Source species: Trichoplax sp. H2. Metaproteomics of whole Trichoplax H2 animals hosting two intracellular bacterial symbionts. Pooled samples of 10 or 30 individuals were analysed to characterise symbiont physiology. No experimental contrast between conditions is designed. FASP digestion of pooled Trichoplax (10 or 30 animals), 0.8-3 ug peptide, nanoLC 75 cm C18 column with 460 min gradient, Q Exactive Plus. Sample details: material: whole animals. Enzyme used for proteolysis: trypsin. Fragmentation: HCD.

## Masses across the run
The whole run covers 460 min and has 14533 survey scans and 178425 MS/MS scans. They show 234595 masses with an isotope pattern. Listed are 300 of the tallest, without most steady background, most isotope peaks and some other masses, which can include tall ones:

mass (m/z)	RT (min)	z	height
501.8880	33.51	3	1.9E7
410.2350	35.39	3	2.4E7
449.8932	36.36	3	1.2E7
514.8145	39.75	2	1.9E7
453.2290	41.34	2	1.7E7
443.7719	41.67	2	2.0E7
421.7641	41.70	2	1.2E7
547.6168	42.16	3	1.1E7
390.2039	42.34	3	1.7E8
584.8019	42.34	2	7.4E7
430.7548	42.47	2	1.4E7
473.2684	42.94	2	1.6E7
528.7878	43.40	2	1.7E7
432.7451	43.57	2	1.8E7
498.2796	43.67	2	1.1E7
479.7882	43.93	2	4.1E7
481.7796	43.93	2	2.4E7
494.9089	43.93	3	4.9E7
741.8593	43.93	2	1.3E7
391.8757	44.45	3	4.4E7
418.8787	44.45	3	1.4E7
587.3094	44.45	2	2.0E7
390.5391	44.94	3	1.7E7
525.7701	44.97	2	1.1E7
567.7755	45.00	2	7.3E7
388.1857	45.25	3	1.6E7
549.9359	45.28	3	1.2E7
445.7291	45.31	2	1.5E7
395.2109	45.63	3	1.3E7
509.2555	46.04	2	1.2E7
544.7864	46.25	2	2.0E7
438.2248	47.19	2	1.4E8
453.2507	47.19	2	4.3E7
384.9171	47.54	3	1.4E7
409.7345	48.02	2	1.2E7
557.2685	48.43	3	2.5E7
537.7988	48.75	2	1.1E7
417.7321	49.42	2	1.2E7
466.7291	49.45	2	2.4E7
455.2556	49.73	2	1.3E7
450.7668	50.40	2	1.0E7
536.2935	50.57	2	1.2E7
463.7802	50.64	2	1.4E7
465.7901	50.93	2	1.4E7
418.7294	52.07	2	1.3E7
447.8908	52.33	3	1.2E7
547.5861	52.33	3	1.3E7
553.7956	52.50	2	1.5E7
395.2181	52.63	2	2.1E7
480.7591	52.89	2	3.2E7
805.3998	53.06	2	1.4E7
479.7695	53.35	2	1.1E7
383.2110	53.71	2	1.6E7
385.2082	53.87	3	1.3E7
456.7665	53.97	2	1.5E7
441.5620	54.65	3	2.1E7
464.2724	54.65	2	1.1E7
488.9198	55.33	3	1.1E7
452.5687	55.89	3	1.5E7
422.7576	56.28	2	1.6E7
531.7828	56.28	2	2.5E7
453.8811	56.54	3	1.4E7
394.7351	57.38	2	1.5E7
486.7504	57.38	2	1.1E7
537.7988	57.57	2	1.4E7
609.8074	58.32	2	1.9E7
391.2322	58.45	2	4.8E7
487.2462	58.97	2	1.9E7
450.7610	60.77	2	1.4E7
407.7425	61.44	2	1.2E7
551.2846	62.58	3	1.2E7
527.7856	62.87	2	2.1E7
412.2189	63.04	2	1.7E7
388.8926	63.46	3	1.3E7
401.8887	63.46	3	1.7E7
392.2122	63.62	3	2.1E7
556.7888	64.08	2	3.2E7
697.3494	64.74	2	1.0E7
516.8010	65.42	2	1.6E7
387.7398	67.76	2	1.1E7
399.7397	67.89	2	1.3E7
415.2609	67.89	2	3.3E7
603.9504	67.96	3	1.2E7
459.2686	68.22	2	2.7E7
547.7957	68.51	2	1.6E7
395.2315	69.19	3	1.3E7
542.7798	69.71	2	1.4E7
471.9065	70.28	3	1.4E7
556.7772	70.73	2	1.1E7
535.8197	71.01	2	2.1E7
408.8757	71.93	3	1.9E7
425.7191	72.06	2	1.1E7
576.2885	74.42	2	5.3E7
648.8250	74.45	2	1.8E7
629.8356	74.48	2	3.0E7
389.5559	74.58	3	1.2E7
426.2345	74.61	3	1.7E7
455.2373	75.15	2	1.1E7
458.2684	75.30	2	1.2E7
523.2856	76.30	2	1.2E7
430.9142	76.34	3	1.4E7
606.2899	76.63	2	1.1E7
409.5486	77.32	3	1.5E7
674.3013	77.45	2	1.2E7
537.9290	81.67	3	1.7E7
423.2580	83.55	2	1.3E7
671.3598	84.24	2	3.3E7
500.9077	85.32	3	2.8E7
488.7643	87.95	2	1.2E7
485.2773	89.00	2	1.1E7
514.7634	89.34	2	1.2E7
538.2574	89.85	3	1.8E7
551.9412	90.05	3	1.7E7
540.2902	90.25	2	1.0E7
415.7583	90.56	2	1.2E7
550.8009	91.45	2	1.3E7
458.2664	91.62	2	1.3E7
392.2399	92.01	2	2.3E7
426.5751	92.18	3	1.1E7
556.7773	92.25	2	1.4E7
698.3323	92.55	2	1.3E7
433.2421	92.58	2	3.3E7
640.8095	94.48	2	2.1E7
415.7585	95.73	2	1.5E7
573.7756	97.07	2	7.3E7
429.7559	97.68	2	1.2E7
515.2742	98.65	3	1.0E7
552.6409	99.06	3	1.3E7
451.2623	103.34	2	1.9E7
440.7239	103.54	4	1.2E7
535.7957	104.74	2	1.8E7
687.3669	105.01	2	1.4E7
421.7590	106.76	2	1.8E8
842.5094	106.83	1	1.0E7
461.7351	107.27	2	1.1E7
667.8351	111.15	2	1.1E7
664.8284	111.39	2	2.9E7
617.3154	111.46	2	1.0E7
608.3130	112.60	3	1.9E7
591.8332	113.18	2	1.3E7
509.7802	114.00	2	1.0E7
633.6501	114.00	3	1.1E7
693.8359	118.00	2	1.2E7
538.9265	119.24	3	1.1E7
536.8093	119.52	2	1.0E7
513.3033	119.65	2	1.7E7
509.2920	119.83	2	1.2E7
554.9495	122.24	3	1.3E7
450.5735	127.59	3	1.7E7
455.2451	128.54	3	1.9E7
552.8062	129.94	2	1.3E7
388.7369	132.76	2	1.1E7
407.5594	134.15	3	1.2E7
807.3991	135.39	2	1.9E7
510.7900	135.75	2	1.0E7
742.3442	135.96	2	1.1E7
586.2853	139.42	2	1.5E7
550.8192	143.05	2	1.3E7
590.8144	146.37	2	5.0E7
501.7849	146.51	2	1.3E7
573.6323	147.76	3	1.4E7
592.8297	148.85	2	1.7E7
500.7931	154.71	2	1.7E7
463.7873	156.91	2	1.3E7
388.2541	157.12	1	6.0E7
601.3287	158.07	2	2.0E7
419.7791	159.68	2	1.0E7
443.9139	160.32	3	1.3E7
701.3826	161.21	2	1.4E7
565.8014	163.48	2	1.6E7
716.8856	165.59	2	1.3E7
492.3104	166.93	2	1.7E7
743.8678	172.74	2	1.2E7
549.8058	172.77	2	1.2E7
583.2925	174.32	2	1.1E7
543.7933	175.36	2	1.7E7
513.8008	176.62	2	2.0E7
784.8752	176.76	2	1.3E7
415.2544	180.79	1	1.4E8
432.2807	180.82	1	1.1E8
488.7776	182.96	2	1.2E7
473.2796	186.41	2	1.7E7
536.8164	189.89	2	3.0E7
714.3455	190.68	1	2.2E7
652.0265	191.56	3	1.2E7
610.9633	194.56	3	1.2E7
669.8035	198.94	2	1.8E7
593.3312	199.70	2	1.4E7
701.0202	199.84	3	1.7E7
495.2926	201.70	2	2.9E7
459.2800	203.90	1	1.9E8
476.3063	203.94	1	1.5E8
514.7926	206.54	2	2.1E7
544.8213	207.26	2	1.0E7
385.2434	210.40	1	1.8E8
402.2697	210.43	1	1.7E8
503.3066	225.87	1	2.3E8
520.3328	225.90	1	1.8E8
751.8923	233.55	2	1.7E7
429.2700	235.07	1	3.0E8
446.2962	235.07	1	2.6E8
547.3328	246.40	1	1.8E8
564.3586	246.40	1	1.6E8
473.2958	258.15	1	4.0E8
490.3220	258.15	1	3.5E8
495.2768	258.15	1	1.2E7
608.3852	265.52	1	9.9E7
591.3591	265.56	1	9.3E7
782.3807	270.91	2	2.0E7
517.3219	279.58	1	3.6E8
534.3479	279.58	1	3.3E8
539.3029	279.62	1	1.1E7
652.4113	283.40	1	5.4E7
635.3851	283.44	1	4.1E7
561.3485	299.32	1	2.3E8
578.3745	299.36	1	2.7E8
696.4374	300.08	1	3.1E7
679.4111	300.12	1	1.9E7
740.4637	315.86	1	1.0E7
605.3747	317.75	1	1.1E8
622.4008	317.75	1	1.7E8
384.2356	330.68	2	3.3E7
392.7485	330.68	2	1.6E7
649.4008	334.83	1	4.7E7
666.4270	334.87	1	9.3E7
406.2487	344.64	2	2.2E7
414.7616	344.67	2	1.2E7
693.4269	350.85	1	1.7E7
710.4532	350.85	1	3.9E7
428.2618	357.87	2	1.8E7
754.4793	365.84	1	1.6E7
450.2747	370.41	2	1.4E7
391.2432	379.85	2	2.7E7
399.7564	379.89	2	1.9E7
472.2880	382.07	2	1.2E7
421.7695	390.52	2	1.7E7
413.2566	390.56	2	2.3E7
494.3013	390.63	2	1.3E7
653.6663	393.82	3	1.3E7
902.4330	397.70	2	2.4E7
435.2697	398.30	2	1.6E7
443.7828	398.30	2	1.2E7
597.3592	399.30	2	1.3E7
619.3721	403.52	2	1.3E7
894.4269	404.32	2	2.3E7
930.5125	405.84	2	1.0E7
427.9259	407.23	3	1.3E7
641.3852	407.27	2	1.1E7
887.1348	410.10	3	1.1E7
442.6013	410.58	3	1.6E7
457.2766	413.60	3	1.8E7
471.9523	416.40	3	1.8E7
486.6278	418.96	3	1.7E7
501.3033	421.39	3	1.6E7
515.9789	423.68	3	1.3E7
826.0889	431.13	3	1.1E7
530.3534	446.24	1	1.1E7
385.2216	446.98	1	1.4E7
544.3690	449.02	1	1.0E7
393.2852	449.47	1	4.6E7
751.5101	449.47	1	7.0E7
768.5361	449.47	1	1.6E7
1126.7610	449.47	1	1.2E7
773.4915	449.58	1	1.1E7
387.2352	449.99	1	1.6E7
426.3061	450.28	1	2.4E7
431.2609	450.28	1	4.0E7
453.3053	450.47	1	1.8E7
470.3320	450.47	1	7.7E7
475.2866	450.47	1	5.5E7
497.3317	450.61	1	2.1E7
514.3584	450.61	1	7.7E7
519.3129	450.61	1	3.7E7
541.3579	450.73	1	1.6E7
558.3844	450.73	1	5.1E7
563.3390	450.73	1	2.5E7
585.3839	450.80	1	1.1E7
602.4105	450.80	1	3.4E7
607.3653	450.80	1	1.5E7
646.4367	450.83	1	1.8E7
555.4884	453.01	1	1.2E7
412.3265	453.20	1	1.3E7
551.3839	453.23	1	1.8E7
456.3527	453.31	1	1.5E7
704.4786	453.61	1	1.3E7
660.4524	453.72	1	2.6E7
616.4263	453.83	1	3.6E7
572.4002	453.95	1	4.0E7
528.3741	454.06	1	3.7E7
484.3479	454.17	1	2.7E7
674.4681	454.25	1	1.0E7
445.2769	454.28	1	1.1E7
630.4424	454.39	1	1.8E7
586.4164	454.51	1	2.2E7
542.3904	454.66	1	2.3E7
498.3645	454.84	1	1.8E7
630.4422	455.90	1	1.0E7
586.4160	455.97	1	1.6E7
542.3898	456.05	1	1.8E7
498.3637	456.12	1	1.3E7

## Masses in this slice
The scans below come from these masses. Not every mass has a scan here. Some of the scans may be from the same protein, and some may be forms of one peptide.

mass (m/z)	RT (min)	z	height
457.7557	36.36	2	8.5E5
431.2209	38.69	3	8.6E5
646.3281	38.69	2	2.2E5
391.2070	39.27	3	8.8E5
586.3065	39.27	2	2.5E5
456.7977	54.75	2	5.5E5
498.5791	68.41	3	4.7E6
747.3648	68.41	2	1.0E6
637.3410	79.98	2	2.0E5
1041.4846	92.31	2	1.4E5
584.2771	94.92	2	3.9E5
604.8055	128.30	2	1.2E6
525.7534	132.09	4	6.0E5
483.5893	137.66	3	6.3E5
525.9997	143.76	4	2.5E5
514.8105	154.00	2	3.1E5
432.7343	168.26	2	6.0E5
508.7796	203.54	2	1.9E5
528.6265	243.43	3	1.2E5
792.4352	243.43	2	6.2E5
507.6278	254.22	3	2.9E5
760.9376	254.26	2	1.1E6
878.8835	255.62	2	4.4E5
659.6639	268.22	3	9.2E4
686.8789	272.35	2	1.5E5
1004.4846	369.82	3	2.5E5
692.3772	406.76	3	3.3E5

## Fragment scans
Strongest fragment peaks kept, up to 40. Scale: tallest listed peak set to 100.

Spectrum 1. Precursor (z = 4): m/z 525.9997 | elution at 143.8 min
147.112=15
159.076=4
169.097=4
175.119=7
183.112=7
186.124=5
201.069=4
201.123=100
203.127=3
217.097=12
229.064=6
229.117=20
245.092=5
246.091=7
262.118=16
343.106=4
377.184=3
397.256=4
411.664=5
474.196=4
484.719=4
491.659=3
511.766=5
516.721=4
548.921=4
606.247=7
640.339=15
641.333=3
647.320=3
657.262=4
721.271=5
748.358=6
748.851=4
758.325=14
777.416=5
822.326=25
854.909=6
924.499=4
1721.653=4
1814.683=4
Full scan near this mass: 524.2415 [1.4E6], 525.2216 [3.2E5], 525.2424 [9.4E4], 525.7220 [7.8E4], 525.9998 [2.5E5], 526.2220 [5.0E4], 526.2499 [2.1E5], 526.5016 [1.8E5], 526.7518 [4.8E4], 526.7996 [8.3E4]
Identified fragments:
m/z 147.112: y1
m/z 397.256: y3
m/z 640.339: y5
m/z 511.766: y9²⁺
m/z 748.358: y13²⁺
m/z 854.909: y15²⁺
m/z 262.118: b2
m/z 245.092: b2-NH3
m/z 474.196: SDRD internal
Proposed sequence: FNMNVSDRDPN(deam)GINEHLK
Est. probability: 75%
Competing matches: none close
Protein: Caveolin (TRIADDRAFT_56887, B3RWV2, Trichoplax adhaerens), if the peptide is right

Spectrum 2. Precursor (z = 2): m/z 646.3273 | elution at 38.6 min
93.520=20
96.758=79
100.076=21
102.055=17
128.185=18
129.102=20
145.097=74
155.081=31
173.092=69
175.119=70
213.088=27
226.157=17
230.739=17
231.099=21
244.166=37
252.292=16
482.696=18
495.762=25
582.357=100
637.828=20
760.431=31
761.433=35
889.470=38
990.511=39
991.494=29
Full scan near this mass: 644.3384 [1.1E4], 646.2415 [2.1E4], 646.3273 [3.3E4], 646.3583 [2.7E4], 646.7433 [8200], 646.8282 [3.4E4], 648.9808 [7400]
Identified fragments:
m/z 175.119: y1
m/z 760.431: y6
m/z 889.470: y7
m/z 990.511: y8
m/z 495.762: y8²⁺
m/z 173.092: b2
m/z 155.081: b2-H2O
m/z 145.097: a2
m/z 213.088: TE-H2O internal
m/z 231.099: TE internal
m/z 102.055: imm E
Proposed sequence: ATETEESLQKR
Est. probability: 99%
Competing matches: none close
Protein: guanylate kinase (TRIADDRAFT_50000, B3RRU9, Trichoplax adhaerens)

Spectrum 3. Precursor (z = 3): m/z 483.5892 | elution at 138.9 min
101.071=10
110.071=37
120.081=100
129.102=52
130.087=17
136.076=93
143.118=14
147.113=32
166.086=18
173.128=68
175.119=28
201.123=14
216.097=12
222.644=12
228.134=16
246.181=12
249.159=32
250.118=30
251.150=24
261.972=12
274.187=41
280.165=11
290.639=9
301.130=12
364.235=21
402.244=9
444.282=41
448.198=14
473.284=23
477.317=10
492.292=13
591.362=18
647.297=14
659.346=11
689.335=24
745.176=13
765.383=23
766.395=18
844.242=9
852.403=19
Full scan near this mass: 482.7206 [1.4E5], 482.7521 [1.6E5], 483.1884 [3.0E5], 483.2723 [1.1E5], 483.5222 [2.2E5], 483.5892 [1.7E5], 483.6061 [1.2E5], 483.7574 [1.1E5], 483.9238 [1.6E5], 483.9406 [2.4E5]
Identified fragments:
m/z 147.113: y1
m/z 246.181: y2
m/z 444.282: y4
m/z 222.644: y4²⁺
m/z 448.198: b3
m/z 129.102: y1-H2O
m/z 130.087: y1-NH3
m/z 110.071: imm H
m/z 120.081: imm F
m/z 136.076: imm Y
Proposed sequence: FYHVNSGSLPTVK
Est. probability: 90%
Competing matches: none close
Protein: Caveolin (TRIADDRAFT_56887, B3RWV2, Trichoplax adhaerens)

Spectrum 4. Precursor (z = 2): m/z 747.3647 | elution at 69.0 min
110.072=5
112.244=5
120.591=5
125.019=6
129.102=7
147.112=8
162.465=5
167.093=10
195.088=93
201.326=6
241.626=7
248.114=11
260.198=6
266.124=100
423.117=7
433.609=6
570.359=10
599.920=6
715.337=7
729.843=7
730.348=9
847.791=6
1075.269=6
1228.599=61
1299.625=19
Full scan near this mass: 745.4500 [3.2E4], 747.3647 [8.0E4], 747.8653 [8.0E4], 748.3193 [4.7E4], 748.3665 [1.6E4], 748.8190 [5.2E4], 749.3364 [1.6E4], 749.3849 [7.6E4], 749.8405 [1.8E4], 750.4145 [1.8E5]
Identified fragments:
m/z 147.112: y1
m/z 260.198: y2
m/z 570.359: y5
m/z 1228.599: y11
m/z 1299.625: y12
m/z 195.088: b2
m/z 266.124: b3
m/z 129.102: y1-H2O
m/z 248.114: b3-H2O
m/z 167.093: a2
m/z 110.072: imm H
Proposed sequence: GHAPETSDEPVNLK
Est. probability: 90%
Competing matches: none close
Protein: Caveolin (TRIADDRAFT_56887, B3RWV2, Trichoplax adhaerens)

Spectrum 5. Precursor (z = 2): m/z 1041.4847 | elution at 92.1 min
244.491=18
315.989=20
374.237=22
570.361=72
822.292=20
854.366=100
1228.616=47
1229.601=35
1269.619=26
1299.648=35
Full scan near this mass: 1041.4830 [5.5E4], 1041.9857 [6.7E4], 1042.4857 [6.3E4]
Compared with scan 4, this peptide measures about 588.24 Da heavier. Recurring here: that scan's y5, y11 and y12. Moved by the same mass: scan 4's b3 to 854.366 (b8 here).
Identified fragments:
m/z 374.237: y3
m/z 570.361: y5
m/z 1228.616: y11
m/z 1299.648: y12
m/z 854.366: b8
Proposed sequence: (ac)-SDSEKGHAPETSDEPVNLK
Est. probability: 60%
Competing matches: none close
Protein: Caveolin (TRIADDRAFT_56887, B3RWV2, Trichoplax adhaerens), if the peptide is right

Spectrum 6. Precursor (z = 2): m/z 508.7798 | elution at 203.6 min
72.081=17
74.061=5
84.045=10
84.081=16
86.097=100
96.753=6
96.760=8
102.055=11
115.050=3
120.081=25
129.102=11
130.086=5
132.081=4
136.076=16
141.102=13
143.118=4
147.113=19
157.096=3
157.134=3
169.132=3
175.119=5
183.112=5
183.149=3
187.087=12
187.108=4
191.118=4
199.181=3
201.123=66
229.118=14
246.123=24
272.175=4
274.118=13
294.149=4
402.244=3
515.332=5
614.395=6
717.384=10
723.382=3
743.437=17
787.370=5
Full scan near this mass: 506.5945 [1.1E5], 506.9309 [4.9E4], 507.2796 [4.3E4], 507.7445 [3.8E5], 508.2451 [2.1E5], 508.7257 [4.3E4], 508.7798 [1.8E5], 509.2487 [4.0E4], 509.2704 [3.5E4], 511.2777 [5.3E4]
Identified fragments:
m/z 175.119: y1
m/z 402.244: y3
m/z 515.332: y4
m/z 614.395: y5
m/z 743.437: y6
m/z 274.118: b2
m/z 246.123: a2
m/z 72.081: imm V
m/z 84.045: imm E-H2O
m/z 86.097: imm L/I
m/z 102.055: imm E
Proposed sequence: SWEVLLNR
Est. probability: 99%
Competing matches: none close
Protein: Uncharacterized protein (TRIADDRAFT_55546, B3RV69, Trichoplax adhaerens)

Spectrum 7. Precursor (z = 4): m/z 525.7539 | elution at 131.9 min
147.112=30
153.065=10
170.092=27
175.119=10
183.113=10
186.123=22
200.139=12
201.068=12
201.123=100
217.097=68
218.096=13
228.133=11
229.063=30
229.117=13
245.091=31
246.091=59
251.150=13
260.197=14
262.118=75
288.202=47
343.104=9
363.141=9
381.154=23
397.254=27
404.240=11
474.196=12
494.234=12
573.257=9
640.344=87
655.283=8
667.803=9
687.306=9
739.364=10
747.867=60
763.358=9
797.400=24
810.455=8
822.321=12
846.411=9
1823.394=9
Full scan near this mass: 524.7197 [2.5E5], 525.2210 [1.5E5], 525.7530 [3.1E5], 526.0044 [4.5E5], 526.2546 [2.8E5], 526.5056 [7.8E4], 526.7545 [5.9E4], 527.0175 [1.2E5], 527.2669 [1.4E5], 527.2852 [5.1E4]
Identified fragments:
m/z 147.112: y1
m/z 260.197: y2
m/z 397.254: y3
m/z 640.344: y5
m/z 810.455: y7
m/z 747.867: y13²⁺
m/z 797.400: y14²⁺
m/z 262.118: b2
m/z 739.364: y13-NH3²⁺
m/z 245.091: b2-NH3
m/z 363.141: NEH-H2O internal
m/z 381.154: NEH internal
m/z 474.196: SDRD internal
m/z 494.234: INEH internal
Proposed sequence: FNMNVSDRDPNGINEHLK
Est. probability: 90%
Competing matches: none close
Protein: Caveolin (TRIADDRAFT_56887, B3RWV2, Trichoplax adhaerens)

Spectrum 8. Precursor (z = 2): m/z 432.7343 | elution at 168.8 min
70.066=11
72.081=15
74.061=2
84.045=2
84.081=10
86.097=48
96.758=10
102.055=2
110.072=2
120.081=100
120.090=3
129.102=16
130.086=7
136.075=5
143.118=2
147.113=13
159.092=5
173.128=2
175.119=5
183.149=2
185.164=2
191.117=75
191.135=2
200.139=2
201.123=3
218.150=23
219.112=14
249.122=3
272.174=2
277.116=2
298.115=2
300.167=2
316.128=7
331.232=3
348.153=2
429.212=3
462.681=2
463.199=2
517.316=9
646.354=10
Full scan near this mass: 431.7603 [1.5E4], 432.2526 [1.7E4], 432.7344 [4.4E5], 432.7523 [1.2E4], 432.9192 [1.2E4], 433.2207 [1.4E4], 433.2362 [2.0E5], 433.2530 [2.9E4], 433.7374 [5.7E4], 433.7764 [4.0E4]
Identified fragments:
m/z 147.113: y1
m/z 218.150: y2
m/z 331.232: y3
m/z 517.316: y4
m/z 646.354: y5
m/z 219.112: b2
m/z 348.153: b3
m/z 129.102: y1-H2O
m/z 130.086: y1-NH3
m/z 200.139: y2-H2O
m/z 201.123: y2-NH3
m/z 191.117: a2
m/z 249.122: FE-CO internal
m/z 272.174: WI-CO internal
m/z 277.116: FE internal
m/z 298.115: EW-H2O internal
m/z 300.167: WI internal
m/z 316.128: EW internal
m/z 429.212: EWI internal
m/z 463.199: FEW internal
m/z 84.045: imm E-H2O
m/z 84.081: imm K-NH3
m/z 86.097: imm L/I
m/z 102.055: imm E
m/z 120.081: imm F
m/z 159.092: imm W
Proposed sequence: AFEWIAK
Est. probability: 99%
Competing matches: none close
Protein: Counting factor associated protein D (TRIADDRAFT_36902, B3RJ92, Trichoplax adhaerens)

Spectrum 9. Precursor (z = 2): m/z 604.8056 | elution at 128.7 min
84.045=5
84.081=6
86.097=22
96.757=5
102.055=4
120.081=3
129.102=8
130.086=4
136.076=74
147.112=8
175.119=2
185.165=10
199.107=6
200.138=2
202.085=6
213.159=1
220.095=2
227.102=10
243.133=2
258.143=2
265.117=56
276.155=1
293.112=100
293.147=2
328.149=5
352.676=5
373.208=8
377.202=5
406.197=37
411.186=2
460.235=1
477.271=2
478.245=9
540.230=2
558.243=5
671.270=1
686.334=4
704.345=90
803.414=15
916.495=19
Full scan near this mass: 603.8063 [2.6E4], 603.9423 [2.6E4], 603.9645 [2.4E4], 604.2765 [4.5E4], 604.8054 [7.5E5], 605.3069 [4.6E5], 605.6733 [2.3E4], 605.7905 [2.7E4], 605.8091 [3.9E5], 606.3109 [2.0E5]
Identified fragments:
m/z 147.112: y1
m/z 276.155: y2
m/z 377.202: y3
m/z 478.245: y4
m/z 704.345: y6
m/z 352.676: y6²⁺
m/z 803.414: y7
m/z 916.495: y8
m/z 293.112: b2
m/z 406.197: b3
m/z 129.102: y1-H2O
m/z 130.086: y1-NH3
m/z 258.143: y2-H2O
m/z 460.235: y4-H2O
m/z 686.334: y6-H2O
m/z 265.117: a2
m/z 185.165: LV-CO internal
m/z 199.107: PE-CO internal
m/z 213.159: LV internal
m/z 227.102: PE internal
m/z 243.133: EL internal
m/z 328.149: PET internal
m/z 558.243: PETTE internal
m/z 84.045: imm E-H2O
m/z 84.081: imm K-NH3
m/z 86.097: imm L/I
m/z 102.055: imm E
m/z 136.076: imm Y
Proposed sequence: YELVPETTEK
Est. probability: 99%
Competing matches: none close
Protein: Counting factor associated protein D (TRIADDRAFT_36902, B3RJ92, Trichoplax adhaerens)

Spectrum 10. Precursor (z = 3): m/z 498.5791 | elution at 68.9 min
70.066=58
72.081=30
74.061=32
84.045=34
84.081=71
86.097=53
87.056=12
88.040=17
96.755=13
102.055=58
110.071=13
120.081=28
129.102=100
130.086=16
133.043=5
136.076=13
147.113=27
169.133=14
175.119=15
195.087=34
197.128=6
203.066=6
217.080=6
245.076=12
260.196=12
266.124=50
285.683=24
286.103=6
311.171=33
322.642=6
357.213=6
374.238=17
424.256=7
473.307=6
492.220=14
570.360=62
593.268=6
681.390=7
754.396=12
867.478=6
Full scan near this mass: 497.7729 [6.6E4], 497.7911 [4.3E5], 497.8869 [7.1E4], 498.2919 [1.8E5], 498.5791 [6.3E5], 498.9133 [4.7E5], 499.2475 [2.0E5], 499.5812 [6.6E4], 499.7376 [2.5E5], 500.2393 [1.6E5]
The same neutral mass as scan 4, in a different charge state and at about the same time. Shared peaks include that scan's b2, b3, y1, y2 and y5.
Identified fragments:
m/z 147.113: y1
m/z 74.061: y1²⁺
m/z 260.196: y2
m/z 374.238: y3
m/z 473.307: y4
m/z 570.360: y5
m/z 285.683: y5²⁺
m/z 195.087: b2
m/z 266.124: b3
m/z 492.220: b5
m/z 593.268: b6
m/z 129.102: y1-H2O
m/z 130.086: y1-NH3
m/z 357.213: y3-NH3
m/z 681.390: y6-H2O
m/z 169.133: PV-CO internal
m/z 197.128: PV internal
m/z 203.066: SD internal
m/z 217.080: DE-CO internal
m/z 245.076: DE internal
m/z 311.171: PVN internal
m/z 424.256: PVNL internal
m/z 70.066: imm P
m/z 72.081: imm V
m/z 84.045: imm E-H2O
m/z 84.081: imm K-NH3
m/z 86.097: imm L/I
m/z 87.056: imm N
m/z 88.040: imm D
m/z 102.055: imm E
m/z 110.071: imm H
Proposed sequence: GHAPETSDEPVNLK
Est. probability: 99%
Competing matches: none close
Protein: Caveolin (TRIADDRAFT_56887, B3RWV2, Trichoplax adhaerens)

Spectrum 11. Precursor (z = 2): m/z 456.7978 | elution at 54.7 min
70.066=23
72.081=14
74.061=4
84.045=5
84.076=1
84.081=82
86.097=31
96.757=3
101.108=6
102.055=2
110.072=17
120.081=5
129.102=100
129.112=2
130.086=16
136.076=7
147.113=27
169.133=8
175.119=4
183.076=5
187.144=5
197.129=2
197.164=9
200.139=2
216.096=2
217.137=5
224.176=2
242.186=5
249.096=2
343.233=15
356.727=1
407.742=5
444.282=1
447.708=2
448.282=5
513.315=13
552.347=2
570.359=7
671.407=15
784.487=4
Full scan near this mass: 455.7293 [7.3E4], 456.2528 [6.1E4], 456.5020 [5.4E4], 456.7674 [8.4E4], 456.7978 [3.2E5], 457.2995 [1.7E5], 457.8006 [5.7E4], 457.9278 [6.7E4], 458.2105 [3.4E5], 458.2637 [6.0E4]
Identified fragments:
m/z 147.113: y1
m/z 343.233: y3
m/z 444.282: y4
m/z 671.407: y7
m/z 784.487: y8
m/z 242.186: b2
m/z 570.359: b6
m/z 129.102: y1-H2O
m/z 130.086: y1-NH3
m/z 224.176: b2-H2O
m/z 552.347: b6-H2O
m/z 101.108: a1
m/z 448.282: precursor-NH3²⁺
m/z 70.066: imm P
m/z 72.081: imm V
m/z 74.061: imm T
m/z 84.081: imm K-NH3
m/z 86.097: imm L/I
Proposed sequence: KLGAVTPVK
Est. probability: 99%
Competing matches: none close
Protein: Counting factor associated protein D (TRIADDRAFT_36902, B3RJ92, Trichoplax adhaerens)

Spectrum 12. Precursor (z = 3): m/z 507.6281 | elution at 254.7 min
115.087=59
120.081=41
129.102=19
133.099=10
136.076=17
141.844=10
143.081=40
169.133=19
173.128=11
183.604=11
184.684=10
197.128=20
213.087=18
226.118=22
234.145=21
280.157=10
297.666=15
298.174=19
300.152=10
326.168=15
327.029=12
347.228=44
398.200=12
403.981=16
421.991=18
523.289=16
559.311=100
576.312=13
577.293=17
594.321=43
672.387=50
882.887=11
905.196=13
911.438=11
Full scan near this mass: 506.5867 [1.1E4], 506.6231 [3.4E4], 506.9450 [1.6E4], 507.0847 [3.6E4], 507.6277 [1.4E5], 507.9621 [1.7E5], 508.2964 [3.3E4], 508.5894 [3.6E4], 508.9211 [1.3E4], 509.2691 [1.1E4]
Identified fragments:
m/z 234.145: y2
m/z 347.228: y3
m/z 559.311: y5
m/z 280.157: y5²⁺
m/z 672.387: y6
m/z 143.081: b2
m/z 129.102: y1-H2O
m/z 115.087: a2
m/z 169.133: PV-CO internal
m/z 197.128: PV internal
m/z 213.087: PD internal
m/z 226.118: PQ internal
m/z 298.174: PVT internal
m/z 326.168: LPD internal
m/z 398.200: TPQA internal
m/z 523.289: PVTPQ internal
m/z 594.321: PVTPQA internal
Proposed sequence: AAPVTPQAILPDLSK
Est. probability: 90%
Competing matches: none close
Protein: Counting factor associated protein D (TRIADDRAFT_36902, B3RJ92, Trichoplax adhaerens)

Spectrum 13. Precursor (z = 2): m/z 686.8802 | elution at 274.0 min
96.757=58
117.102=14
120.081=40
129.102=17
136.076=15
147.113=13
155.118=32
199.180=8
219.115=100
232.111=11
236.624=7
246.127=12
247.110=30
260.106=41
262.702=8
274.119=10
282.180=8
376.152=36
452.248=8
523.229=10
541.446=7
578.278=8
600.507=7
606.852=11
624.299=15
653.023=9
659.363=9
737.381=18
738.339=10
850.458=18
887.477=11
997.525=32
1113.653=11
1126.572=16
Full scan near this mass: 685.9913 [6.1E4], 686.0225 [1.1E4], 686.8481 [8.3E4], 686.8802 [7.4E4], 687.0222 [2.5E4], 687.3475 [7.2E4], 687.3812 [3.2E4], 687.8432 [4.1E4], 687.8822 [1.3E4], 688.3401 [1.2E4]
Identified fragments:
m/z 147.113: y1
m/z 659.363: y6
m/z 887.477: y8
m/z 1113.653: y10
m/z 260.106: b2
m/z 129.102: y1-H2O
m/z 232.111: a2
Proposed sequence: VC(cam)LLDIDVQGIK
Est. probability: 90%
Competing matches: none close
Protein: guanylate kinase (TRIADDRAFT_50000, B3RRU9, Trichoplax adhaerens)
Likely interfering peptide: M(ox)VEFILGDTGFK/2 at m/z 686.84, with b2 247.110, b3 376.152, y4 452.248, y6 624.299, y7 737.381, y10 1126.572

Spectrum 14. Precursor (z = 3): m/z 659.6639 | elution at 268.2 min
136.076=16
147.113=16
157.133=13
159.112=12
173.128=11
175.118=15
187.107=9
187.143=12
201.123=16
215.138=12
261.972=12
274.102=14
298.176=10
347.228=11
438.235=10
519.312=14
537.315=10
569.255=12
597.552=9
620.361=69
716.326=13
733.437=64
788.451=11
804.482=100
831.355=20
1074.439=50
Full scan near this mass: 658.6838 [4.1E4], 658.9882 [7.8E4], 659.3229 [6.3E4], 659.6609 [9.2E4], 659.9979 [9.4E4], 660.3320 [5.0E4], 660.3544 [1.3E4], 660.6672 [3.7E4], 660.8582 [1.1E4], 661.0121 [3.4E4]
Identified fragments:
m/z 147.113: y1
m/z 347.228: y3
m/z 519.312: y5
m/z 620.361: y6
m/z 733.437: y7
m/z 804.482: y8
m/z 569.255: b5
m/z 716.326: b6
m/z 831.355: b7
m/z 1074.439: b9
m/z 201.123: y4-NH3²⁺
m/z 187.143: LT-CO internal
m/z 215.138: LT internal
Proposed sequence: (pyro)-QDVKDFDENVALTTASLK
Est. probability: 99%
Competing matches: none close
Protein: Caveolin (TRIADDRAFT_56887, B3RWV2, Trichoplax adhaerens)

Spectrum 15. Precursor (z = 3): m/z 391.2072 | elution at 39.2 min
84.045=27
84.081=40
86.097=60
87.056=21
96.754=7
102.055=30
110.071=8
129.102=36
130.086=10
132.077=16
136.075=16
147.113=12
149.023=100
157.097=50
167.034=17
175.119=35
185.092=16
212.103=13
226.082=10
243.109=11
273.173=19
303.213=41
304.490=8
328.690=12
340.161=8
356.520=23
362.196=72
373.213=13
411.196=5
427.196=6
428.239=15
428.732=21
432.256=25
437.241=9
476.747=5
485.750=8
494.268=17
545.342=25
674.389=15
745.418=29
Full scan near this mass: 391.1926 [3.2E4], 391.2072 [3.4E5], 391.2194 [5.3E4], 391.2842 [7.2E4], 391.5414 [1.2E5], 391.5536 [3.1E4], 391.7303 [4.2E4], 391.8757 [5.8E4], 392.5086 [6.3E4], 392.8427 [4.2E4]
Identified fragments:
m/z 175.119: y1
m/z 303.213: y2
m/z 432.256: y3
m/z 545.342: y4
m/z 273.173: y4²⁺
m/z 674.389: y5
m/z 745.418: y6
m/z 373.213: y6²⁺
m/z 437.241: y7²⁺
m/z 494.268: y8²⁺
m/z 362.196: y9³⁺
m/z 185.092: b2
m/z 427.196: b4
m/z 328.690: y5-H2O²⁺
m/z 428.239: y7-H2O²⁺
m/z 428.732: y7-NH3²⁺
m/z 485.750: y8-NH3²⁺
m/z 157.097: a2
m/z 212.103: PN internal
m/z 243.109: NQ internal
m/z 340.161: PNQ internal
m/z 411.196: PNQA internal
m/z 84.045: imm E-H2O
m/z 84.081: imm K-NH3
m/z 86.097: imm L/I
m/z 87.056: imm N
m/z 102.055: imm E
Proposed sequence: SPNQAELEKR
Est. probability: 99%
Competing matches: none close
Protein: guanylate kinase (TRIADDRAFT_50000, B3RRU9, Trichoplax adhaerens)

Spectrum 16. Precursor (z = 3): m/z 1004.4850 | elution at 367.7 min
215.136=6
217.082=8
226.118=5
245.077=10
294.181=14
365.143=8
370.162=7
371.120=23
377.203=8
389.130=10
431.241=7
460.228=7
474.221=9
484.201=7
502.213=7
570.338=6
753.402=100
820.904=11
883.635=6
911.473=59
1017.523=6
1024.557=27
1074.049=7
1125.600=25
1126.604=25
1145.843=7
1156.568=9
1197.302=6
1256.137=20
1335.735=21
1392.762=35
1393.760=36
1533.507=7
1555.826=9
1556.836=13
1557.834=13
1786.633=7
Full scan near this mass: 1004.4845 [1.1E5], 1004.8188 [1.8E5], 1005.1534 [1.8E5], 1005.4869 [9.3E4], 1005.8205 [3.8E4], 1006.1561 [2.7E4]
Identified fragments:
m/z 294.181: y2
m/z 431.241: y3
m/z 753.402: y6
m/z 377.203: y6²⁺
m/z 911.473: y8
m/z 1024.557: y9
m/z 1125.600: y10
m/z 1335.735: y12
m/z 1392.762: y13
m/z 1555.826: y14
m/z 389.130: b4
m/z 502.213: b5
m/z 371.120: b4-H2O
m/z 484.201: b5-H2O
m/z 474.221: a5
m/z 217.082: ES internal
m/z 226.118: PQ internal
m/z 245.077: DE internal
m/z 365.143: SNY internal
m/z 460.228: PPQH internal
m/z 1126.604: y10+i
m/z 1393.760: y13+i
m/z 1556.836: y14+i
m/z 1557.834: y14+2i
Proposed sequence: GDESLSNYLDAQYYGPITIGTPPQHFK
Est. probability: 40%
Competing matches: none close

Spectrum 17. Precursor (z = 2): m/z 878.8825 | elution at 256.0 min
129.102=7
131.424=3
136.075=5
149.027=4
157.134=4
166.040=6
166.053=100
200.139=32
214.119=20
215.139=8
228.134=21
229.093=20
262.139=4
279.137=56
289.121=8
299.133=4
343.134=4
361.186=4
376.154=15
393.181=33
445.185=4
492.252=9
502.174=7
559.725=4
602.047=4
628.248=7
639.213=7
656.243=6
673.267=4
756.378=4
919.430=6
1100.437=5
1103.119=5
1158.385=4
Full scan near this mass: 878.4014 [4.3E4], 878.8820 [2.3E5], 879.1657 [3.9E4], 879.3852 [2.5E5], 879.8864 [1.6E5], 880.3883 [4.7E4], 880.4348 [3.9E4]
Identified fragments:
m/z 166.053: y1
m/z 279.137: y2
m/z 393.181: y3
m/z 492.252: y4
m/z 229.093: b2
m/z 343.134: b3
m/z 673.267: b6
m/z 215.139: y2-CH4SO
m/z 376.154: y3-NH3
m/z 656.243: b6-NH3
m/z 1100.437: b11-H2O
m/z 200.139: NI-CO internal
m/z 214.119: VN internal
m/z 228.134: NI internal
m/z 361.186: FVN internal
m/z 445.185: NC(cam)GI internal
Proposed sequence: NNNC(cam)GIATDASFVNIM(ox)
Est. probability: 90%
Competing matches: none close
Protein: Counting factor associated protein D (TRIADDRAFT_36902, B3RJ92, Trichoplax adhaerens)

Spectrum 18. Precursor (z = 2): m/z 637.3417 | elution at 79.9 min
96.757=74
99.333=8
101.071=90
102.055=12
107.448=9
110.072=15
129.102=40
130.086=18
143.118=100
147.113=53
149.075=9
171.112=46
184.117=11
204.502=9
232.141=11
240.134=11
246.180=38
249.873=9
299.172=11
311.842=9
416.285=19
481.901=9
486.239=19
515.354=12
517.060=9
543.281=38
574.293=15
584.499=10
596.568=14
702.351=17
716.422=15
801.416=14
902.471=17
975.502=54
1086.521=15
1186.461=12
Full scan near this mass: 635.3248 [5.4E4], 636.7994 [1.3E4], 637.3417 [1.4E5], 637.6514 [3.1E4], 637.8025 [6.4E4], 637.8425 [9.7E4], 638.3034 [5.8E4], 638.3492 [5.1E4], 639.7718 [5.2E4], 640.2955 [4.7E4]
Identified fragments:
m/z 147.113: y1
m/z 246.180: y2
m/z 416.285: y4
m/z 515.354: y5
m/z 716.422: y7
m/z 975.502: y10
m/z 171.112: b2
m/z 299.172: b3
m/z 129.102: y1-H2O
m/z 130.086: y1-NH3
m/z 543.281: y11-H2O²⁺
m/z 143.118: a2
m/z 101.071: imm Q
Proposed sequence: AVQGSDSNVGIVK
Est. probability: 99%
Competing matches: none close
Protein: ANK_REP_REGION domain-containing protein (TRIADDRAFT_60399, B3S843, Trichoplax adhaerens)
Likely interfering peptide: GDEATVQLNDGR/2 at m/z 637.80, with y2 232.141, y5 574.293, y6 702.351, y7 801.416, y8 902.471

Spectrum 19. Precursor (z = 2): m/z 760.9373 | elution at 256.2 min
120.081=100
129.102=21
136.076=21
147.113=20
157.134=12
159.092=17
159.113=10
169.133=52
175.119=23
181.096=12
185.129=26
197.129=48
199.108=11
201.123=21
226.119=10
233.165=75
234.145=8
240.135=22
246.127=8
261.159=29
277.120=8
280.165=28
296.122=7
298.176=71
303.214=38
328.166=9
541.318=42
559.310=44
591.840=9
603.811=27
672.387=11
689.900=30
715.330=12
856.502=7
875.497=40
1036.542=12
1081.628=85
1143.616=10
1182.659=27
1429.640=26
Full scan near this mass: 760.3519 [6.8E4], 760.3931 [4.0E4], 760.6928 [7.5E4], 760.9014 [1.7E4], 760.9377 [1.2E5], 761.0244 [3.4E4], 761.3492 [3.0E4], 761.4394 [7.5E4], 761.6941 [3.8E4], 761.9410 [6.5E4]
The same neutral mass as scan 12, in a different charge state, but 2 min later. Recurring here: that scan's y2, y5 and y6.
Identified fragments:
m/z 147.113: y1
m/z 234.145: y2
m/z 559.310: y5
m/z 672.387: y6
m/z 1081.628: y10
m/z 541.318: y10²⁺
m/z 591.840: y11²⁺
m/z 689.900: y13²⁺
m/z 240.135: b3
m/z 129.102: y1-H2O
m/z 280.165: PVT-H2O internal
m/z 298.176: PVT internal
Proposed sequence: AAPVTPQAILPDLSK
Est. probability: 99%
Competing matches: none close
Protein: Counting factor associated protein D (TRIADDRAFT_36902, B3RJ92, Trichoplax adhaerens)

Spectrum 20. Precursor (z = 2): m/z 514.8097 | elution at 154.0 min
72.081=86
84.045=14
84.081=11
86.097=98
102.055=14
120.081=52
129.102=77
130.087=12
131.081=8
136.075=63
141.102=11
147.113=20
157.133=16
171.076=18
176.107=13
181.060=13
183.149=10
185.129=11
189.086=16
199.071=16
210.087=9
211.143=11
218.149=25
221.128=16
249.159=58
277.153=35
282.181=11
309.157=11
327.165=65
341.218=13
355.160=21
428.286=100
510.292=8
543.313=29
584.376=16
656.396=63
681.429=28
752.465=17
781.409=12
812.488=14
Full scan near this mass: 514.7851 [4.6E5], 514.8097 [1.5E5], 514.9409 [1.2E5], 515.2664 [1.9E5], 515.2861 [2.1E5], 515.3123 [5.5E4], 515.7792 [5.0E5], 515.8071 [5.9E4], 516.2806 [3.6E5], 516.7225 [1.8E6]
Identified fragments:
m/z 147.113: y1
m/z 584.376: y5
m/z 681.429: y6
m/z 341.218: y6²⁺
m/z 752.465: y7
m/z 277.153: b2
m/z 129.102: y1-H2O
m/z 130.087: y1-NH3
m/z 249.159: a2
m/z 282.181: LAP internal
m/z 72.081: imm V
m/z 84.045: imm Q-NH3
m/z 84.081: imm K-NH3
m/z 86.097: imm L/I
m/z 136.075: imm Y
Proposed sequence: YLAPPLVQK
Est. probability: 98%
Competing matches: none close
Protein: AB hydrolase-1 domain-containing protein (TRIADDRAFT_61960, B3SCG3, Trichoplax adhaerens)
Likely interfering peptide: ESGVLDPLAK/2 at m/z 514.78, with y2 218.149, y4 428.286, y5 543.313, y6 656.396, y8 812.488

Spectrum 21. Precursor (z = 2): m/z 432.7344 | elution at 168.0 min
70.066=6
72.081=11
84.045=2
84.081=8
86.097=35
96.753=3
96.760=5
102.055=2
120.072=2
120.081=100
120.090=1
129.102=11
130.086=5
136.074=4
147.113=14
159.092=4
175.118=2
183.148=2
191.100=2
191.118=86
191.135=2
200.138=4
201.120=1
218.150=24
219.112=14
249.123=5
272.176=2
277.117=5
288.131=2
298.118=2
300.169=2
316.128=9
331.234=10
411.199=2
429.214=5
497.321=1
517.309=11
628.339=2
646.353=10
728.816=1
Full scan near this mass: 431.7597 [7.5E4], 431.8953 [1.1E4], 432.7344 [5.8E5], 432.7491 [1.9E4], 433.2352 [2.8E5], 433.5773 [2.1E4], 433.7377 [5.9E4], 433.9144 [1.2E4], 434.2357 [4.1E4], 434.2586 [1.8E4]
Same precursor as scan 8. Shared peaks include that scan's b2, y1, y2, y3, y4 and y5.
Identified fragments:
m/z 147.113: y1
m/z 218.150: y2
m/z 331.234: y3
m/z 517.309: y4
m/z 646.353: y5
m/z 219.112: b2
m/z 129.102: y1-H2O
m/z 130.086: y1-NH3
m/z 200.138: y2-H2O
m/z 201.120: y2-NH3
m/z 628.339: y5-H2O
m/z 191.118: a2
m/z 249.123: FE-CO internal
m/z 272.176: WI-CO internal
m/z 277.117: FE internal
m/z 298.118: EW-H2O internal
m/z 300.169: WI internal
m/z 316.128: EW internal
m/z 411.199: EWI-H2O internal
m/z 429.214: EWI internal
m/z 84.045: imm E-H2O
m/z 84.081: imm K-NH3
m/z 86.097: imm L/I
m/z 102.055: imm E
m/z 120.081: imm F
m/z 159.092: imm W
Proposed sequence: AFEWIAK
Est. probability: 99%
Competing matches: none close
Protein: Counting factor associated protein D (TRIADDRAFT_36902, B3RJ92, Trichoplax adhaerens)

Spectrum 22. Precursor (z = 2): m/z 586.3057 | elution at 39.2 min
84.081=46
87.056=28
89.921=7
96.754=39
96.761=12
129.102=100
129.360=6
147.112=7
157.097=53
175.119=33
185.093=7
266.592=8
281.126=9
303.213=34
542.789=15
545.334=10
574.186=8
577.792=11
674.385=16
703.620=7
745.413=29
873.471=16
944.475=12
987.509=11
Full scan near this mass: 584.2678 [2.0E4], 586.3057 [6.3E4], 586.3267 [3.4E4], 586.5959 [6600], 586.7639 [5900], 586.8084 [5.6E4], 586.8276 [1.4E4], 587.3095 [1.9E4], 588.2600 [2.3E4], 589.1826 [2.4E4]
Same neutral mass as scan 15, at another charge and at about the same time. Shared peaks include that scan's b2, y1, y2, y4, y5 and y6.
Identified fragments:
m/z 175.119: y1
m/z 303.213: y2
m/z 545.334: y4
m/z 674.385: y5
m/z 745.413: y6
m/z 873.471: y7
m/z 987.509: y8
m/z 542.789: y9²⁺
m/z 185.093: b2
m/z 281.126: b3-H2O
m/z 157.097: a2
m/z 577.792: precursor-NH3²⁺
m/z 84.081: imm K-NH3
m/z 87.056: imm N
Proposed sequence: SPNQAELEKR
Est. probability: 99%
Competing matches: none close
Protein: guanylate kinase (TRIADDRAFT_50000, B3RRU9, Trichoplax adhaerens)

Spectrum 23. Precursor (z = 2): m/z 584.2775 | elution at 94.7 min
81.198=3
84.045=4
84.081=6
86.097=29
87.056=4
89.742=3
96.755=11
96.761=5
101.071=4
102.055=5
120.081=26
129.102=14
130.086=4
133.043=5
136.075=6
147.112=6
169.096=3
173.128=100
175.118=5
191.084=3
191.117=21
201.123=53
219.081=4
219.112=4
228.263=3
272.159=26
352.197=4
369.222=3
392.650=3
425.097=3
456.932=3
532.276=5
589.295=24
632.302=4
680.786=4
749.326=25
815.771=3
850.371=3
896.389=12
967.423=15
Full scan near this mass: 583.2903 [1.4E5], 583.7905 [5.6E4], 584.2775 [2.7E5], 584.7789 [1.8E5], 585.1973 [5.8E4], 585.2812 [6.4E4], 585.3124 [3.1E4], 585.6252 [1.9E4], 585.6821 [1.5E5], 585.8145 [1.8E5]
Identified fragments:
m/z 147.112: y1
m/z 532.276: y6
m/z 589.295: y7
m/z 749.326: y8
m/z 896.389: y9
m/z 967.423: y10
m/z 201.123: b2
m/z 272.159: b3
m/z 129.102: y1-H2O
m/z 130.086: y1-NH3
m/z 173.128: a2
m/z 191.117: AF-CO internal
m/z 219.112: AF internal
m/z 84.081: imm K-NH3
m/z 86.097: imm L/I
m/z 120.081: imm F
m/z 133.043: imm C(cam)
Proposed sequence: SIAFC(cam)GPSGSGK
Est. probability: 99%
Competing matches: none close
Protein: guanylate kinase (TRIADDRAFT_50000, B3RRU9, Trichoplax adhaerens)

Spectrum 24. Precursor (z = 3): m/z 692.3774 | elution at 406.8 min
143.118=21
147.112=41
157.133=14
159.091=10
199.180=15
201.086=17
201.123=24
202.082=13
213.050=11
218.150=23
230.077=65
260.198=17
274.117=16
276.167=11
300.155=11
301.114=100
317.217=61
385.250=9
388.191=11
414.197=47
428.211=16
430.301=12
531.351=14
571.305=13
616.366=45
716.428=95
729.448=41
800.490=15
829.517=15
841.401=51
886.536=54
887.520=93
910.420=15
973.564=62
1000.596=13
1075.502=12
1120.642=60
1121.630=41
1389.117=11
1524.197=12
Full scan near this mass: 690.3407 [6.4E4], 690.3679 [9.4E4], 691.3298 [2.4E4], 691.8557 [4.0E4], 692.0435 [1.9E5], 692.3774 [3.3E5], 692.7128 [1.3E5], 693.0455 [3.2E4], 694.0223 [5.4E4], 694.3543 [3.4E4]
Identified fragments:
m/z 147.112: y1
m/z 260.198: y2
m/z 317.217: y3
m/z 430.301: y4
m/z 531.351: y5
m/z 716.428: y7
m/z 829.517: y8
m/z 886.536: y9
m/z 973.564: y10
m/z 1120.642: y11
m/z 887.520: y17²⁺
m/z 230.077: b2
m/z 301.114: b3
m/z 414.197: b4
m/z 841.401: b8
m/z 213.050: b2-NH3
m/z 202.082: a2
m/z 300.155: DAL internal
m/z 428.211: IENA internal
Proposed sequence: NDALIENAIFSGIGQTLGLK at M+1
Est. probability: 99%
Competing matches: none close
Protein: AB hydrolase-1 domain-containing protein (TRIADDRAFT_61960, B3SCG3, Trichoplax adhaerens)

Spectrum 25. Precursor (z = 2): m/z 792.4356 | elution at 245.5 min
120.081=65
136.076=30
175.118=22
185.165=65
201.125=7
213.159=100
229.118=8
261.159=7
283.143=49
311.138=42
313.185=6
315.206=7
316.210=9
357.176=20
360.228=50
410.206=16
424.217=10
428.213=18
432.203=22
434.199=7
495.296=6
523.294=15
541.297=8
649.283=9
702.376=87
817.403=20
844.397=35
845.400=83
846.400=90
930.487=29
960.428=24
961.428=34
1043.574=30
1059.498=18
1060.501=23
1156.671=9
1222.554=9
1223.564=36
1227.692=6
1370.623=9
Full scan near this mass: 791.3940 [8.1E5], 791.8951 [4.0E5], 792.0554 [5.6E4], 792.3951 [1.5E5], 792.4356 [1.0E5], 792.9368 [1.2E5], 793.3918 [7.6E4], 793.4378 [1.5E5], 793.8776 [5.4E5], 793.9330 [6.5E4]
Identified fragments:
m/z 175.118: y1
m/z 702.376: y6
m/z 817.403: y7
m/z 930.487: y8
m/z 1043.574: y9
m/z 1227.692: y11
m/z 229.118: b2
m/z 357.176: b3
m/z 428.213: b4
m/z 541.297: b5
m/z 410.206: b4-H2O
m/z 201.125: a2
m/z 313.185: QAL internal
Proposed sequence: VEQALILDPSTELR
Est. probability: 99%
Competing matches: none close
Protein: MSP domain-containing protein (TRIADDRAFT_52486, B3RIQ2, Trichoplax adhaerens)
Likely interfering peptide: VLFYVDPVSEPC(cam)R/2 at m/z 790.89, with b2 213.159, b3 360.228, y3 432.203, b4 523.294, y7 844.397

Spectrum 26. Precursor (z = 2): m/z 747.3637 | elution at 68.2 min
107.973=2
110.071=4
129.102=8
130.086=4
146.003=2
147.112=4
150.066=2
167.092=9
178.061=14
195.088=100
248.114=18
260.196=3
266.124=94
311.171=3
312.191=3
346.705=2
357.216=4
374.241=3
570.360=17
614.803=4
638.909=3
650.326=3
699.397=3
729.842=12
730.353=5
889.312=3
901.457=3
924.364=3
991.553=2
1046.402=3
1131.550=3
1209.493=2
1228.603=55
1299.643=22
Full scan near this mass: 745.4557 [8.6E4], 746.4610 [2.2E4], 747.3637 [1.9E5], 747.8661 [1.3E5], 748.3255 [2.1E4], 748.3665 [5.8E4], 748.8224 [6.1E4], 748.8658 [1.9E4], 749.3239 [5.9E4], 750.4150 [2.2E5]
The same precursor as scan 4. The peaks in common include scan 4's b2, b3, y1, y2, y5, y11 and y12.
Identified fragments:
m/z 147.112: y1
m/z 260.196: y2
m/z 374.241: y3
m/z 570.360: y5
m/z 699.397: y6
m/z 901.457: y8
m/z 1131.550: y10
m/z 1228.603: y11
m/z 614.803: y11²⁺
m/z 1299.643: y12
m/z 650.326: y12²⁺
m/z 195.088: b2
m/z 266.124: b3
m/z 924.364: b9
m/z 129.102: y1-H2O
m/z 130.086: y1-NH3
m/z 357.216: y3-NH3
m/z 248.114: b3-H2O
m/z 167.092: a2
m/z 311.171: PVN internal
m/z 110.071: imm H
Proposed sequence: GHAPETSDEPVNLK
Est. probability: 99%
Competing matches: none close
Protein: Caveolin (TRIADDRAFT_56887, B3RWV2, Trichoplax adhaerens)

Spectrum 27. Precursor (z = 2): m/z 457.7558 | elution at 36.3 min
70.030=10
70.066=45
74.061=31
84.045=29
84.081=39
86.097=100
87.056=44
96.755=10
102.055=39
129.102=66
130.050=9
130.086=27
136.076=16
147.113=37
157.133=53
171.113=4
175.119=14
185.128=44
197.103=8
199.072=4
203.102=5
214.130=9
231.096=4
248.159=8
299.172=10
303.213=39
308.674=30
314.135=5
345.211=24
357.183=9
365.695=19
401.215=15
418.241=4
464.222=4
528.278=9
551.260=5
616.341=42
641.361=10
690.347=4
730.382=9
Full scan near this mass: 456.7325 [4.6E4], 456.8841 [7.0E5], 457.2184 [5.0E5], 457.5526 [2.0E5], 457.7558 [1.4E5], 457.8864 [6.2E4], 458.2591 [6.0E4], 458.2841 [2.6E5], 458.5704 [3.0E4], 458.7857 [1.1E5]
Identified fragments:
m/z 175.119: y1
m/z 303.213: y2
m/z 418.241: y3
m/z 616.341: y5
m/z 308.674: y5²⁺
m/z 730.382: y6
m/z 365.695: y6²⁺
m/z 401.215: y7²⁺
m/z 185.128: b2
m/z 299.172: b3
m/z 357.183: y6-NH3²⁺
m/z 157.133: a2
m/z 314.135: PTD internal
m/z 70.066: imm P
m/z 74.061: imm T
m/z 84.081: imm K-NH3
m/z 86.097: imm L/I
m/z 87.056: imm N
Proposed sequence: LANPTDKR
Est. probability: 99%
Competing matches: none close
Protein: MSP domain-containing protein (TRIADDRAFT_52486, B3RIQ2, Trichoplax adhaerens)

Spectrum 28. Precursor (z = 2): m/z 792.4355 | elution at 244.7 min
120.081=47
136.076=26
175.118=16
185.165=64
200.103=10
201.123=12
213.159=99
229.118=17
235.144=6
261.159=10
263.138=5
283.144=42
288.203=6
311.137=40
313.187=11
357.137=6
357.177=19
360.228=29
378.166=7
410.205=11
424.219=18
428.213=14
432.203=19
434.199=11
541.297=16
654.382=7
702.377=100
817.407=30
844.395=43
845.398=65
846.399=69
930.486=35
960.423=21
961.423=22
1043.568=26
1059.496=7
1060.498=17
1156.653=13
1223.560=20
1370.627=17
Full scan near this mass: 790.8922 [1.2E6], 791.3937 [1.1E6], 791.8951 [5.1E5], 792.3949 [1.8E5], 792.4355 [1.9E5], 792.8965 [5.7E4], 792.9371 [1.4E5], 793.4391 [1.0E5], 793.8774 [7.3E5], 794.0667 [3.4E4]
The same precursor as scan 25. Recurring here: scan 25's b3, b4, b5, y1, y6, y7, y8 and y9.
Identified fragments:
m/z 175.118: y1
m/z 288.203: y2
m/z 702.377: y6
m/z 817.407: y7
m/z 930.486: y8
m/z 1043.568: y9
m/z 1156.653: y10
m/z 229.118: b2
m/z 357.177: b3
m/z 428.213: b4
m/z 541.297: b5
m/z 654.382: b6
m/z 410.205: b4-H2O
m/z 201.123: a2
m/z 313.187: QAL internal
Proposed sequence: VEQALILDPSTELR
Est. probability: 99%
Competing matches: none close
Protein: MSP domain-containing protein (TRIADDRAFT_52486, B3RIQ2, Trichoplax adhaerens)

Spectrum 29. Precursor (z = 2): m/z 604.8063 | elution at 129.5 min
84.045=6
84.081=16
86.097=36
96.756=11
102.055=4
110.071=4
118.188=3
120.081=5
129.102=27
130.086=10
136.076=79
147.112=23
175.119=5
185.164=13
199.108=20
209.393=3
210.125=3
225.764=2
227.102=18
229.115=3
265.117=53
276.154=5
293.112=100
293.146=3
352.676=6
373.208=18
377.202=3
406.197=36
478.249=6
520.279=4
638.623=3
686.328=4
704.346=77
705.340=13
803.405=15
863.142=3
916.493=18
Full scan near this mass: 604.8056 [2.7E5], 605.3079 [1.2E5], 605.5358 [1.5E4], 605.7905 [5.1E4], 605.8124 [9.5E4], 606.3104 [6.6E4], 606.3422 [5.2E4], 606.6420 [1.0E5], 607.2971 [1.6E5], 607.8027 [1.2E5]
The same precursor as scan 9. The peaks in common include that scan's y1, y2, y3, y4, y6, y6²⁺, y7 and y8.
Identified fragments:
m/z 147.112: y1
m/z 276.154: y2
m/z 377.202: y3
m/z 478.249: y4
m/z 704.346: y6
m/z 352.676: y6²⁺
m/z 803.405: y7
m/z 916.493: y8
m/z 293.112: b2
m/z 406.197: b3
m/z 129.102: y1-H2O
m/z 130.086: y1-NH3
m/z 686.328: y6-H2O
m/z 265.117: a2
m/z 199.108: PE-CO internal
m/z 227.102: PE internal
m/z 84.045: imm E-H2O
m/z 84.081: imm K-NH3
m/z 86.097: imm L/I
m/z 102.055: imm E
m/z 136.076: imm Y
Proposed sequence: YELVPETTEK
Est. probability: 99%
Competing matches: none close
Protein: Counting factor associated protein D (TRIADDRAFT_36902, B3RJ92, Trichoplax adhaerens)

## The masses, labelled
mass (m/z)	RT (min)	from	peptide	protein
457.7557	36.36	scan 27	LANPTDKR	MSP domain-containing protein (B3RIQ2)
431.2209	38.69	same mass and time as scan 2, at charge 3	ATETEESLQKR	guanylate kinase (B3RRU9)
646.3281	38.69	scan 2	ATETEESLQKR	guanylate kinase (B3RRU9)
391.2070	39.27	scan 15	SPNQAELEKR	guanylate kinase (B3RRU9)
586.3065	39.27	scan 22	SPNQAELEKR	guanylate kinase (B3RRU9)
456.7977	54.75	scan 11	KLGAVTPVK	Counting factor associated protein D (B3RJ92)
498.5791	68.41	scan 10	GHAPETSDEPVNLK	Caveolin (B3RWV2)
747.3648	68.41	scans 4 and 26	GHAPETSDEPVNLK	Caveolin (B3RWV2)
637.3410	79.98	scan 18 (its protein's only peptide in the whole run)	AVQGSDSNVGIVK	ANK_REP_REGION domain-containing protein (B3S843) (rests on one peptide)
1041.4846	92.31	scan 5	(ac)-SDSEKGHAPETSDEPVNLK (uncertain)	Caveolin (B3RWV2), if the peptide is right
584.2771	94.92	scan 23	SIAFC(cam)GPSGSGK	guanylate kinase (B3RRU9)
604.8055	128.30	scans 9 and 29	YELVPETTEK	Counting factor associated protein D (B3RJ92)
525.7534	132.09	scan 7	FNMNVSDRDPNGINEHLK	Caveolin (B3RWV2)
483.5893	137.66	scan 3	FYHVNSGSLPTVK	Caveolin (B3RWV2)
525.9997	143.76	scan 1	FNMNVSDRDPN(deam)GINEHLK (uncertain)	Caveolin (B3RWV2), if the peptide is right
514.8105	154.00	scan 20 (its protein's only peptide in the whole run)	YLAPPLVQK	AB hydrolase-1 domain-containing protein (B3SCG3) (rests on one peptide)
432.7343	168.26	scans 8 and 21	AFEWIAK	Counting factor associated protein D (B3RJ92)
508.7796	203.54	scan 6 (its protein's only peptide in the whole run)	SWEVLLNR	Uncharacterized protein (B3RV69) (rests on one peptide)
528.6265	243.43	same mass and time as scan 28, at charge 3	VEQALILDPSTELR	MSP domain-containing protein (B3RIQ2)
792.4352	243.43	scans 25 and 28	VEQALILDPSTELR	MSP domain-containing protein (B3RIQ2)
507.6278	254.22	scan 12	AAPVTPQAILPDLSK	Counting factor associated protein D (B3RJ92)
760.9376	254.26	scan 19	AAPVTPQAILPDLSK	Counting factor associated protein D (B3RJ92)
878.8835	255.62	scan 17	NNNC(cam)GIATDASFVNIM(ox)	Counting factor associated protein D (B3RJ92)
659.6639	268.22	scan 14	(pyro)-QDVKDFDENVALTTASLK	Caveolin (B3RWV2)
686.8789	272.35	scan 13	VC(cam)LLDIDVQGIK	guanylate kinase (B3RRU9)
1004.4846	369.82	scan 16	GDESLSNYLDAQYYGPITIGTPPQHFK (only a guess)	-
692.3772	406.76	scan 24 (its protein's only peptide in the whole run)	NDALIENAIFSGIGQTLGLK at M+1	AB hydrolase-1 domain-containing protein (B3SCG3) (rests on one peptide)

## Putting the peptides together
- Scans 2, 13, 15, 22 and 23: 4 peptides of guanylate kinase (TRIADDRAFT_50000, B3RRU9, Trichoplax adhaerens). These scans cover residues 5-16, 96-107, 123-132 and 137-147 of its 188 residues.
- Scans 3, 4, 7, 10, 14 and 26: 4 peptides of Caveolin (TRIADDRAFT_56887, B3RWV2, Trichoplax adhaerens). These scans cover residues 7-38 and 145-175 of its 177 residues. Scans 1 and 5 may belong here too.
- Scans 8, 9, 11, 12, 17, 19, 21 and 29: 5 peptides of Counting factor associated protein D (TRIADDRAFT_36902, B3RJ92, Trichoplax adhaerens). These scans cover residues 83-92, 107-121, 333-341, 397-403 and 529-544 of its 544 residues.
- Scans 20 and 24: 2 peptides of AB hydrolase-1 domain-containing protein (TRIADDRAFT_61960, B3SCG3, Trichoplax adhaerens). These scans cover residues 71-79 and 246-265 of its 330 residues.
- Scans 25, 27 and 28: 2 peptides of MSP domain-containing protein (TRIADDRAFT_52486, B3RIQ2, Trichoplax adhaerens). These scans cover residues 4-17 and 32-39 of its 200 residues.